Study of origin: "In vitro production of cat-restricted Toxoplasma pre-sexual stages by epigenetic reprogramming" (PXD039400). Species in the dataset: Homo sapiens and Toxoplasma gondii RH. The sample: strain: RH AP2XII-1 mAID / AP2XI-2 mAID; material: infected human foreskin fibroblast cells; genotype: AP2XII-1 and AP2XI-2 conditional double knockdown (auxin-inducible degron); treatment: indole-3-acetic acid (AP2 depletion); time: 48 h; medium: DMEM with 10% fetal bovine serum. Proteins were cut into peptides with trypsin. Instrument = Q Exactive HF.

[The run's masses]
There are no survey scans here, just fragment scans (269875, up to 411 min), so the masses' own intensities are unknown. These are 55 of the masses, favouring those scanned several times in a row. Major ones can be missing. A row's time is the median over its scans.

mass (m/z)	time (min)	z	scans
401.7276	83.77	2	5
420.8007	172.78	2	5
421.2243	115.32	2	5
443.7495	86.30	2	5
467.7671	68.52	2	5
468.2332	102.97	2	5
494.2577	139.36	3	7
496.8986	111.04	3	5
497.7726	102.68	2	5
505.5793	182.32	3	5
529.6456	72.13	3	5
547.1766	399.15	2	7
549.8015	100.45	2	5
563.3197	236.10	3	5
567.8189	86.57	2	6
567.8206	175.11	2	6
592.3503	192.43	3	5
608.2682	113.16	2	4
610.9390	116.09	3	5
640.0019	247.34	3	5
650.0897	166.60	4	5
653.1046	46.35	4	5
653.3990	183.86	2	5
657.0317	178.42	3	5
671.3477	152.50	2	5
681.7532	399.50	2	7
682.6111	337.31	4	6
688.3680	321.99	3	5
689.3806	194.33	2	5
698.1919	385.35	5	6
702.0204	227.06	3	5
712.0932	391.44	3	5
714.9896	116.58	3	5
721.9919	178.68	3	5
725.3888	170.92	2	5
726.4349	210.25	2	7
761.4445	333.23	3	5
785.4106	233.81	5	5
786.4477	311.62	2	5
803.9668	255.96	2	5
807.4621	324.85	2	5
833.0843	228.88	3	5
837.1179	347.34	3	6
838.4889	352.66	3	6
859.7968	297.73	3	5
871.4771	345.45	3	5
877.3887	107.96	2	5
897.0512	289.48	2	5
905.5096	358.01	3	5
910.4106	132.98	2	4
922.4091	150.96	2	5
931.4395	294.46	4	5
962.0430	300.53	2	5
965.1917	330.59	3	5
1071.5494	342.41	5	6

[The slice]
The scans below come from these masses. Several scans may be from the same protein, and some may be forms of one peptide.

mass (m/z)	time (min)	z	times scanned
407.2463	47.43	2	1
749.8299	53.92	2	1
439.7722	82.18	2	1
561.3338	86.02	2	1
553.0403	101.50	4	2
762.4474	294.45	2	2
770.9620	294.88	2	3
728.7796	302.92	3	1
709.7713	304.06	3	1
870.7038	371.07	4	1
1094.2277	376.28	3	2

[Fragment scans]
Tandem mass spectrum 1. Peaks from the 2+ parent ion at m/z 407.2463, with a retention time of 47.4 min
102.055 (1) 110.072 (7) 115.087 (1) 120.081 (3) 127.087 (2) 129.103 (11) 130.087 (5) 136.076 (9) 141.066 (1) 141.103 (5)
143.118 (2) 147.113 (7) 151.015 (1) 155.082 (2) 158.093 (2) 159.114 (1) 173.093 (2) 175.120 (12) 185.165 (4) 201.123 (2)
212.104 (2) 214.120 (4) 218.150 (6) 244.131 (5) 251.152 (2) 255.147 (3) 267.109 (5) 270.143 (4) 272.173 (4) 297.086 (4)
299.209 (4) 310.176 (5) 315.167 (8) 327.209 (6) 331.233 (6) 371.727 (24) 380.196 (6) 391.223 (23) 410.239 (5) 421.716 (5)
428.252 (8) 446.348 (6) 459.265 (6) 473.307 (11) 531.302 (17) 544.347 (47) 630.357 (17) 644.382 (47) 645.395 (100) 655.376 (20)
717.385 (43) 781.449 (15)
What each peak is: y1 +K = 147.11, y2 +A = 218.15, y3 +L = 331.23, y5 +AA = 473.31, y6 +A = 544.35, y7 +T = 645.40, y8++ +P = 371.73, b3 +APT = 270.14, y1-H2O = 129.10, y1-NH3 = 130.09, y2-NH3 = 201.12, a2 = 141.10, internal AAA = 214.12, internal TAA = 244.13, internal TAAA = 315.17
Best candidate: APTAAALAK
How sure: secure
Source protein: Ribosomal protein RPL6 (TGVEG_313390, A0A125YZB5, Toxoplasma gondii)

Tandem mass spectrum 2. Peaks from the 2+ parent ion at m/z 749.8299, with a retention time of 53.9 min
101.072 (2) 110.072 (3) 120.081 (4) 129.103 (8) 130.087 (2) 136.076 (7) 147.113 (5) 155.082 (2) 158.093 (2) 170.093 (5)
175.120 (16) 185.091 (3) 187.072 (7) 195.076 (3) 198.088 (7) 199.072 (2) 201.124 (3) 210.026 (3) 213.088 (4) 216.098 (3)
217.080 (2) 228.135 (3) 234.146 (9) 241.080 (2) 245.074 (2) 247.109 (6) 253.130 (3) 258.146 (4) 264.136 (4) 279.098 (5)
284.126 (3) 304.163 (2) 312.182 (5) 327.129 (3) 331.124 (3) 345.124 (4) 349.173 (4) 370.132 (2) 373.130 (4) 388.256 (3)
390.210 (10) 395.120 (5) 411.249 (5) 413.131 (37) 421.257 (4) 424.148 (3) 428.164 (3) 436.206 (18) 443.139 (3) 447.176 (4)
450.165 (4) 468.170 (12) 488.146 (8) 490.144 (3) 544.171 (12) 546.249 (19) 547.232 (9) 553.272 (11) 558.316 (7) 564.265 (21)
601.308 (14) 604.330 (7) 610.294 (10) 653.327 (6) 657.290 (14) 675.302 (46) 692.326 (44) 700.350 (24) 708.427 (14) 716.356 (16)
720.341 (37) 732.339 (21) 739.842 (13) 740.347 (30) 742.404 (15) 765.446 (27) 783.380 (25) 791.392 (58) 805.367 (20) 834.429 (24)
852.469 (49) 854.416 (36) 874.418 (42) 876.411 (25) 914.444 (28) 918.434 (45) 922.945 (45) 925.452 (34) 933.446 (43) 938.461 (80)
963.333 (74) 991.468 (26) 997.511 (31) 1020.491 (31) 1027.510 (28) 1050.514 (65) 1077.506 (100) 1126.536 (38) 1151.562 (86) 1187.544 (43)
What each peak is: y1 +K = 147.11, y2 +S = 234.15, y3 +D = 349.17, y4 +S = 436.21, y5 +Q = 564.27, y6 +Q = 692.33, y7 +V = 791.39, y8 +F = 938.46, y1-H2O = 129.10, y1-NH3 = 130.09, y5-H2O = 546.25, y5-NH3 = 547.23, y6-NH3 = 675.30, b4-NH3 = 413.13, b5-NH3 = 544.17, a1 = 101.07, a2 = 216.10, internal QSD = 331.12, imm(F) = 120.08
Best candidate: QDEGMFVQQSDSK
How sure: secure
Source protein: Ribosomal protein RPL6 (TGVEG_313390, A0A125YZB5, Toxoplasma gondii)

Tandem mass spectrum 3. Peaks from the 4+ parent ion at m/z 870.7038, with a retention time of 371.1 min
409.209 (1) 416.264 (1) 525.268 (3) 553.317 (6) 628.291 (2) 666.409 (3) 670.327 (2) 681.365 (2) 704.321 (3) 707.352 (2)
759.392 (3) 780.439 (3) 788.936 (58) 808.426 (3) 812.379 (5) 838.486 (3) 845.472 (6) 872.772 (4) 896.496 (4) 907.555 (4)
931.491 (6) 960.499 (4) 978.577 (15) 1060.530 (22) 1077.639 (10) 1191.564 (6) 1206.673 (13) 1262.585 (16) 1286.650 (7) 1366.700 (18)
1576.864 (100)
What each peak is: y3 +QLR = 416.26, y4 +H = 553.32, y5 +L = 666.41, y7 +QL = 907.56, y8 +A = 978.58, y9 +V = 1077.64, y10 +E = 1206.67, y11 +C(cam) = 1366.70, y13 +PI = 1576.86, y13++ = 788.94, y14++ +I = 845.47, b7 = 759.39, b9 +TA = 931.49, b10 +E = 1060.53, b11 +M = 1191.56, b12 +A = 1262.59, b6-H2O = 628.29, internal PIC(cam)EVA = 670.33
Best candidate: AKETESITAEMAVAQETIPIC(cam)EVAQLLHQLR
How sure: secure
Source protein: Putative 26s proteasome regulatory complex subunit (TGRH88_032270, A0A7J6KAN1, Toxoplasma gondii)

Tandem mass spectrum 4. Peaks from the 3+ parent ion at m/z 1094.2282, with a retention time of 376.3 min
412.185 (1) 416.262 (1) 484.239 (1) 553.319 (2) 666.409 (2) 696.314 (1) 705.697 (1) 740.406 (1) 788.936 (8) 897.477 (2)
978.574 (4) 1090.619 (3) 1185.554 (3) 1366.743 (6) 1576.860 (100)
Compared with scan 3, the neutral mass is about 199.12 Da lighter. The peaks in common include scan 3's y3, y4, y5, y8, y13 and y13++.
What each peak is: y3 +QLR = 416.26, y4 +H = 553.32, y5 +L = 666.41, y8 +AQL = 978.57, y11 +C(cam)EV = 1366.74, y12++ +I = 740.41, y13 +P = 1576.86, y13++ = 788.94
Best candidate: ETESITAEMAVAQETIPIC(cam)EVAQLLHQLR
How sure: probable
Source protein: Putative 26s proteasome regulatory complex subunit (TGRH88_032270, A0A7J6KAN1, Toxoplasma gondii)

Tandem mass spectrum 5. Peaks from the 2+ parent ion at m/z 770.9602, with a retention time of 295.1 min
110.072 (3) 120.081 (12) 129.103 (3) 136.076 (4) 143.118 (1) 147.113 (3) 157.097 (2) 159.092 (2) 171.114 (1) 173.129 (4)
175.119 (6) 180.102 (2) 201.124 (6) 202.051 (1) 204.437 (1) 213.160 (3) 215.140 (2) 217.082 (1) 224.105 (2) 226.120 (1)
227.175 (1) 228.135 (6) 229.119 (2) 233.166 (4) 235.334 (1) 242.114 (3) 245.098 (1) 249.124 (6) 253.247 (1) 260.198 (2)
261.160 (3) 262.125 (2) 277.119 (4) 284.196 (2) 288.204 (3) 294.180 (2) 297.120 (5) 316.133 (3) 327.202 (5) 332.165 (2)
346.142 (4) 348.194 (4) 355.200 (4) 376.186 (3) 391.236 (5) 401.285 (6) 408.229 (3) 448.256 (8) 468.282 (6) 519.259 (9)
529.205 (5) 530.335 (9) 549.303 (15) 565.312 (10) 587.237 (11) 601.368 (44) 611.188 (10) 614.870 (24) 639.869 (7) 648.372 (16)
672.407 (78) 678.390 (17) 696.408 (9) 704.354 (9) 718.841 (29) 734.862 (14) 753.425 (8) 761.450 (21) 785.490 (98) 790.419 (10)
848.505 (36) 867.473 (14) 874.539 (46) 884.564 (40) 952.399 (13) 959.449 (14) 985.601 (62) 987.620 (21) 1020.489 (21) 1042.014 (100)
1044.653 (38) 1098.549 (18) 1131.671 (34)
What each peak is: y1 +K = 147.11, y2 +F = 294.18, y3 +P = 391.24, y4 +G = 448.26, y5 +T = 549.30, y6 +V = 648.37, y7 +L = 761.45, y8 +L = 874.54, y9 +L = 987.62, y10 +G = 1044.65, y11 +S = 1131.67, y12++ +P = 614.87, y1-H2O = 129.10, internal PSG-H2O = 224.11, internal PSG = 242.11, internal GLL = 284.20, internal PSGL = 355.20, internal PSGLL = 468.28, imm(F) = 120.08
Best candidate: QLAPSGLLLVTGPFK
How sure: secure
Source protein: Ribosomal protein RPL6 (TGVEG_313390, A0A125YZB5, Toxoplasma gondii)

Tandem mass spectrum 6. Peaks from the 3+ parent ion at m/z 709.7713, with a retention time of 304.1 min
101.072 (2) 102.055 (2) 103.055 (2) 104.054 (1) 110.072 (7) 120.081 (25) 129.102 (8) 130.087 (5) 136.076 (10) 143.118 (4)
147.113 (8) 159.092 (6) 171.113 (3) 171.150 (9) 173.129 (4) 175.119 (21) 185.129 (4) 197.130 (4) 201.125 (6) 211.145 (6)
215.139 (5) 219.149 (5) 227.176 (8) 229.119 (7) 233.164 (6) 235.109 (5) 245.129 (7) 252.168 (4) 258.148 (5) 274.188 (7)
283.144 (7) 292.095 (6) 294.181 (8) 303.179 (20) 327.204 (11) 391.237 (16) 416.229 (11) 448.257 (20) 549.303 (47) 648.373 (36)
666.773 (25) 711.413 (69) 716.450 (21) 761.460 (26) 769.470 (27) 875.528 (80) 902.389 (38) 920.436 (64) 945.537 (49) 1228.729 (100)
Against scan 5, the neutral mass is about 586.39 Da heavier. The peaks in common include that scan's y1, y2, y3, y4, y5, y6 and y7.
What each peak is: y1 +K = 147.11, y2 +F = 294.18, y3 +P = 391.24, y4 +G = 448.26, y5 +T = 549.30, y6 +V = 648.37, y7 +L = 761.46, y12 = 1228.73, y1-H2O = 129.10, y1-NH3 = 130.09, a2 = 171.15, internal SGL = 258.15, imm(Q) = 101.07, imm(F) = 120.08
Best candidate: VVFLKQLAPSGLLLVTGPFK
How sure: probable
Source protein: Ribosomal protein RPL6 (TGVEG_313390, A0A125YZB5, Toxoplasma gondii)

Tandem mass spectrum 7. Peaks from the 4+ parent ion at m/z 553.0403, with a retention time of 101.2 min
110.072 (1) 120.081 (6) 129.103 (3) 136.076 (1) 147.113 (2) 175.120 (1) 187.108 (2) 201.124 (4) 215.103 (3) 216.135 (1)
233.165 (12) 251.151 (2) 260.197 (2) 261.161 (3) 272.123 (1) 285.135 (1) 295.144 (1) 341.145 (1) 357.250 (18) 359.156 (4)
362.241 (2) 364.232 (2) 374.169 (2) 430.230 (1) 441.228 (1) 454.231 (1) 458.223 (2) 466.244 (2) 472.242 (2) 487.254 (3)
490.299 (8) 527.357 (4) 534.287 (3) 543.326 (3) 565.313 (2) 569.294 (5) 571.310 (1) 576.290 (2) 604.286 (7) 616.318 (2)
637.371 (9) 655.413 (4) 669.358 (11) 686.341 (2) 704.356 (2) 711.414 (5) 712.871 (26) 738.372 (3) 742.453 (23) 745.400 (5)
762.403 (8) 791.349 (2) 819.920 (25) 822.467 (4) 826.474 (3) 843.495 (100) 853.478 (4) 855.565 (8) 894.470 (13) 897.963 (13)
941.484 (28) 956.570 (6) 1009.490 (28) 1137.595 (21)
What each peak is: y1 +K = 147.11, y3 +SK = 362.24, y5 +GA = 490.30, y6 +F = 637.37, y8 +EQ = 894.47, y9 +D = 1009.49, y10 +K = 1137.60, y10++ = 569.29, y12++ +SI = 669.36, y13++ +S = 712.87, y14++ +V = 762.40, y15++ +D = 819.92, y17++ +GV = 897.96, y18++ +S = 941.48, b2 +VD = 215.10, b5 +ISG = 472.24, b6 +V = 571.31, b7 +D = 686.34, y1-H2O = 129.10, y13-NH3++ = 704.36, b5-H2O = 454.23, a2 = 187.11, internal IS = 201.12, internal SK = 216.14, internal GVD = 272.12, internal SGVD = 359.16, imm(F) = 120.08
Best candidate: VDISGVDVSSIKDEQFGASKK
How sure: secure
Source protein: Ribosomal protein RPL6 (TGVEG_313390, A0A125YZB5, Toxoplasma gondii)
Probable second peptide in the scan: FLTSQGLPIK (2+), giving y2 = 260.20, b2 = 261.16, y3 = 357.25, y5 = 527.36, y6 = 655.41, y8 = 843.50

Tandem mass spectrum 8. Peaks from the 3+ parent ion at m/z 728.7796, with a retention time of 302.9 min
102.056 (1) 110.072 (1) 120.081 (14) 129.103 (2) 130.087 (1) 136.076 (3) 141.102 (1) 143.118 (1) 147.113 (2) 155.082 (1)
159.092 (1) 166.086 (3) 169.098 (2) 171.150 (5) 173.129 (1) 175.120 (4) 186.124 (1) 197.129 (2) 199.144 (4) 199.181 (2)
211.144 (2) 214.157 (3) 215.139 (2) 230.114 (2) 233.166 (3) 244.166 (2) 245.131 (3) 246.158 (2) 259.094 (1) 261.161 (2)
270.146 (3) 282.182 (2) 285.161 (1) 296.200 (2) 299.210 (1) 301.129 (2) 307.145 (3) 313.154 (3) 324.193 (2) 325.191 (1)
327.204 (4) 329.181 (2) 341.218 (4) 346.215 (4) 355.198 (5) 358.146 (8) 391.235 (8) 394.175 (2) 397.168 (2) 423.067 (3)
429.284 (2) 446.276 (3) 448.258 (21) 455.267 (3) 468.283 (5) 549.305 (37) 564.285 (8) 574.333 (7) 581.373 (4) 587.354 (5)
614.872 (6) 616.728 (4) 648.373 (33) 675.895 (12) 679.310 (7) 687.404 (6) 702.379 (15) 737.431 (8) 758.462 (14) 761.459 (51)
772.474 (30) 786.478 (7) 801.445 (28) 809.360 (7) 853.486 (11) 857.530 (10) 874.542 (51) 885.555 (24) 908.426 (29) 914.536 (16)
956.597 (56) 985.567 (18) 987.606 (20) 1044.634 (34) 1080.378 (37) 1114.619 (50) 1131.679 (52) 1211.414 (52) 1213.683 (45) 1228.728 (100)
Compared with scan 6, the neutral mass is about 57.02 Da heavier. The peaks in common include scan 6's y1, y3, y4, y5, y6, y7 and y12.
What each peak is: y1 +K = 147.11, y3 +PF = 391.24, y4 +G = 448.26, y5 +T = 549.31, y6 +V = 648.37, y7 +L = 761.46, y8 +L = 874.54, y10 +GL = 1044.63, y11 +S = 1131.68, y12 +P = 1228.73, y12++ = 614.87, b2 +VV = 199.14, b3 +F = 346.22, b6 +LK(cam)Q = 772.47, b7 +L = 885.56, b8 +A = 956.60, y1-H2O = 129.10, y1-NH3 = 130.09, a2 = 171.15, internal AP-CO = 141.10, internal GP = 155.08, internal AP = 169.10, internal FL-CO = 233.17, internal PF = 245.13, internal FL = 261.16, internal LAP = 282.18, internal LK(cam) = 299.21, internal APSG = 313.15, internal PSGL = 355.20, internal FLK(cam) = 446.28, internal PSGLL = 468.28, internal FLK(cam)Q = 574.33, imm(F) = 120.08
Best candidate: VVFLK(cam)QLAPSGLLLVTGPFK
How sure: favoured
Source protein: Ribosomal protein RPL6 (TGVEG_313390, A0A125YZB5, Toxoplasma gondii), if the peptide is right

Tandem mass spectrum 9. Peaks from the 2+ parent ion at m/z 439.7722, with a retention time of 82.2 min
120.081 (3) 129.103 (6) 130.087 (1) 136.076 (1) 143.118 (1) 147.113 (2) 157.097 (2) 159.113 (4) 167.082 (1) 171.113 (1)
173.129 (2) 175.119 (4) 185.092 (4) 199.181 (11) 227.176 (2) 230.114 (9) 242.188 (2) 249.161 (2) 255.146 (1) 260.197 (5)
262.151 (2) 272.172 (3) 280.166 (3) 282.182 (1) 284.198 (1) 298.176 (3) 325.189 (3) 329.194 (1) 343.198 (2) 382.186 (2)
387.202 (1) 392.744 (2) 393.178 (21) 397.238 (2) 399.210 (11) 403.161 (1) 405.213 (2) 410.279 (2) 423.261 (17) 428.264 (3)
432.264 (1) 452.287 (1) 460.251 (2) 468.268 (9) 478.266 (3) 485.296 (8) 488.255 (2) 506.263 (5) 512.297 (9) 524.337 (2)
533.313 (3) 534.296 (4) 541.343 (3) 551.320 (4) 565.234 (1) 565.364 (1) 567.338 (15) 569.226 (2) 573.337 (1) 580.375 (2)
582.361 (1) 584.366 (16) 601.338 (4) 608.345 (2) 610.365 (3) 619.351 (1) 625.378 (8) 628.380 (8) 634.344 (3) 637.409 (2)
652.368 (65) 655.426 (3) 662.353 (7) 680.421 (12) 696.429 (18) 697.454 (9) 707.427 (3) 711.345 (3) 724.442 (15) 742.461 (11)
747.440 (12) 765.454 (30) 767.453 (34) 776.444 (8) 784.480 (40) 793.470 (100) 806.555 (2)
What each peak is: y1 +K = 147.11, y2 +L = 260.20, y3 +Y = 423.26, y4 +Q = 551.32, y5 +T = 652.37, y6 +L = 765.45, b2 +LL = 227.18, b5 +TQY = 619.35, y1-H2O = 129.10, y1-NH3 = 130.09, y2-H2O = 242.19, y4-H2O = 533.31, y4-NH3 = 534.30, y6-H2O = 747.44, b5-H2O = 601.34, a2 = 199.18, internal LTQ-H2O = 325.19, internal LTQ = 343.20, internal TQY = 393.18, internal QYL = 405.21, internal LTQY = 506.26, imm(Y) = 136.08
Best candidate: LLTQYLK
How sure: secure
Source protein: Ribosomal protein RPL6 (TGVEG_313390, A0A125YZB5, Toxoplasma gondii)
Probable second peptide in the scan: LGLLKPALIHSR (3+), giving b2 = 171.11, y1 = 175.12, y2 = 262.15, b3 = 284.20, y3 = 399.21, y4 = 512.30, y5 = 625.38, y7 = 793.47, b8 = 806.56

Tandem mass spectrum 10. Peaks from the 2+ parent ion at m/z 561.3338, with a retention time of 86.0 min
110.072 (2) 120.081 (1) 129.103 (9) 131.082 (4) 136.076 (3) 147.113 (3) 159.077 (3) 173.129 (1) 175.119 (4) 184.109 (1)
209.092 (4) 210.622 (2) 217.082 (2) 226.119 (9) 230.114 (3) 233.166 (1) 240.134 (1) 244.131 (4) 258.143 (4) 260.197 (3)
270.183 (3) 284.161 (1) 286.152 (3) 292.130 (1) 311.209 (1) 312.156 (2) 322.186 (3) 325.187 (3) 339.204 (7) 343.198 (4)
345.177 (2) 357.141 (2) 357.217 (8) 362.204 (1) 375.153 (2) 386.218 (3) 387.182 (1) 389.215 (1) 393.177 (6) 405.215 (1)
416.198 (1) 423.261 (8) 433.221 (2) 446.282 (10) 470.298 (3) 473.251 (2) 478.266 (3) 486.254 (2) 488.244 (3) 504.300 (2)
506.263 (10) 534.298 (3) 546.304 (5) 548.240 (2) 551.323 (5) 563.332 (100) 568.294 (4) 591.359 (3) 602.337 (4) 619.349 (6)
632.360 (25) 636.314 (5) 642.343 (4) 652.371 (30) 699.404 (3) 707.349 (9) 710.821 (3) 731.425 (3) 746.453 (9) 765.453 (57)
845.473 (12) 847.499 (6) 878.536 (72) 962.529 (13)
Relative to scan 9, the neutral mass is about 243.12 Da heavier. The peaks in common include scan 9's y1, y2, y3, y4, y5 and y6. Moved by the same mass: that scan's b2 to 470.30 (b4 here).
What each peak is: y1 +K = 147.11, y2 +L = 260.20, y3 +Y = 423.26, y4 +Q = 551.32, y5 +T = 652.37, y6 +L = 765.45, y7 +L = 878.54, b2 +DK = 244.13, b3 +L = 357.22, b4 +L = 470.30, b6 +TQ = 699.40, y1-H2O = 129.10, y4-NH3 = 534.30, b2-H2O = 226.12, b3-H2O = 339.20, internal TQ = 230.11, internal QY = 292.13, internal LTQ-H2O = 325.19, internal LTQ = 343.20, internal TQY = 393.18, internal QYL = 405.22, internal LTQY = 506.26, imm(Y) = 136.08
Best candidate: DKLLTQYLK
How sure: secure
Source protein: Ribosomal protein RPL6 (TGVEG_313390, A0A125YZB5, Toxoplasma gondii)

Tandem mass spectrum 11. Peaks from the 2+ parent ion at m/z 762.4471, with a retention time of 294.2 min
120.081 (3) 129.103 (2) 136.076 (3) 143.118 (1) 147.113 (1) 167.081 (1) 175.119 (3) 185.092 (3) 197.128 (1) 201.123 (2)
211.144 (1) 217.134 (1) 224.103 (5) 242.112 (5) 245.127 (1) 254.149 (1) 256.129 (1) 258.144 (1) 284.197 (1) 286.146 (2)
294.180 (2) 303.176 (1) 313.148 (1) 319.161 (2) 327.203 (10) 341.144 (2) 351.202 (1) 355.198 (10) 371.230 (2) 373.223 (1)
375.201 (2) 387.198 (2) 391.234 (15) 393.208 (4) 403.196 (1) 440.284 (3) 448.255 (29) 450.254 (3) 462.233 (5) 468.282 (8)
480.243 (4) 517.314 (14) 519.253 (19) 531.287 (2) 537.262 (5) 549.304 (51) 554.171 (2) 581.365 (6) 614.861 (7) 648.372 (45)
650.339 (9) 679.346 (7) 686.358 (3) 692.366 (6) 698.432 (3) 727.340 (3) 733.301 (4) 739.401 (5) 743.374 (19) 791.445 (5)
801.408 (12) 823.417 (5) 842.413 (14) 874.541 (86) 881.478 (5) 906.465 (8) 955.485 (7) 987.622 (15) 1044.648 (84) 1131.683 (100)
Against scan 5, this peptide measures about 17.03 Da lighter. Recurring here: that scan's y4, y5, y6, y8, y9, y10, y11 and y12++.
What each peak is: y1 +K = 147.11, y2 +F = 294.18, y3 +P = 391.23, y4 +G = 448.26, y5 +T = 549.30, y6 +V = 648.37, y8 +LL = 874.54, y9 +L = 987.62, y10 +G = 1044.65, y11 +S = 1131.68, y12++ +P = 614.86, b4 = 393.21, b5 +S = 480.24, b6 +G = 537.26, b7 +L = 650.34, y1-H2O = 129.10, y3-H2O = 373.22, y5-H2O = 531.29, b4-H2O = 375.20, b5-H2O = 462.23, b6-H2O = 519.25, a2 = 197.13, internal PS-H2O = 167.08, internal PS = 185.09, internal VT = 201.12, internal PF-CO = 217.13, internal PSG-H2O = 224.10, internal PSG = 242.11, internal PF = 245.13, internal APS = 256.13, internal SGL = 258.14, internal GLL = 284.20, internal PSGL = 355.20, internal SGLL = 371.23, internal TGPF = 403.20, internal PSGLL = 468.28, internal PSGLLL = 581.37, imm(F) = 120.08
Best candidate: (pyro)-QLAPSGLLLVTGPFK
How sure: secure
Source protein: Ribosomal protein RPL6 (TGVEG_313390, A0A125YZB5, Toxoplasma gondii)

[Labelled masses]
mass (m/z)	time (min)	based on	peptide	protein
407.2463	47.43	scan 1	APTAAALAK	Ribosomal protein RPL6 (A0A125YZB5)
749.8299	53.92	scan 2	QDEGMFVQQSDSK	Ribosomal protein RPL6 (A0A125YZB5)
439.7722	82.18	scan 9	LLTQYLK	Ribosomal protein RPL6 (A0A125YZB5)
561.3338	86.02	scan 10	DKLLTQYLK	Ribosomal protein RPL6 (A0A125YZB5)
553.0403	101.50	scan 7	VDISGVDVSSIKDEQFGASKK	Ribosomal protein RPL6 (A0A125YZB5)
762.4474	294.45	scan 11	(pyro)-QLAPSGLLLVTGPFK	Ribosomal protein RPL6 (A0A125YZB5)
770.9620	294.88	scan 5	QLAPSGLLLVTGPFK	Ribosomal protein RPL6 (A0A125YZB5)
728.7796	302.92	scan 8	VVFLK(cam)QLAPSGLLLVTGPFK (uncertain)	Ribosomal protein RPL6 (A0A125YZB5), if the peptide is right
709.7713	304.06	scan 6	VVFLKQLAPSGLLLVTGPFK	Ribosomal protein RPL6 (A0A125YZB5)
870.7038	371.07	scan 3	AKETESITAEMAVAQETIPIC(cam)EVAQLLHQLR	Putative 26s proteasome regulatory complex subunit (A0A7J6KAN1)
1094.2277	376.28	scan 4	ETESITAEMAVAQETIPIC(cam)EVAQLLHQLR	Putative 26s proteasome regulatory complex subunit (A0A7J6KAN1)

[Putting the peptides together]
- Scans 1, 2, 5, 6, 7, 9, 10 and 11: 7 peptides of Ribosomal protein RPL6 (TGVEG_313390, A0A125YZB5, Toxoplasma gondii). These scans cover residues 91-99, 147-166, 187-207, 219-231 and 258-266 of its 282 residues. Scan 8 may belong here too.
- Scans 3 and 4: 2 peptides of Putative 26s proteasome regulatory complex subunit (TGRH88_032270, A0A7J6KAN1, Toxoplasma gondii). These scans cover residues 26-56 of its 417 residues.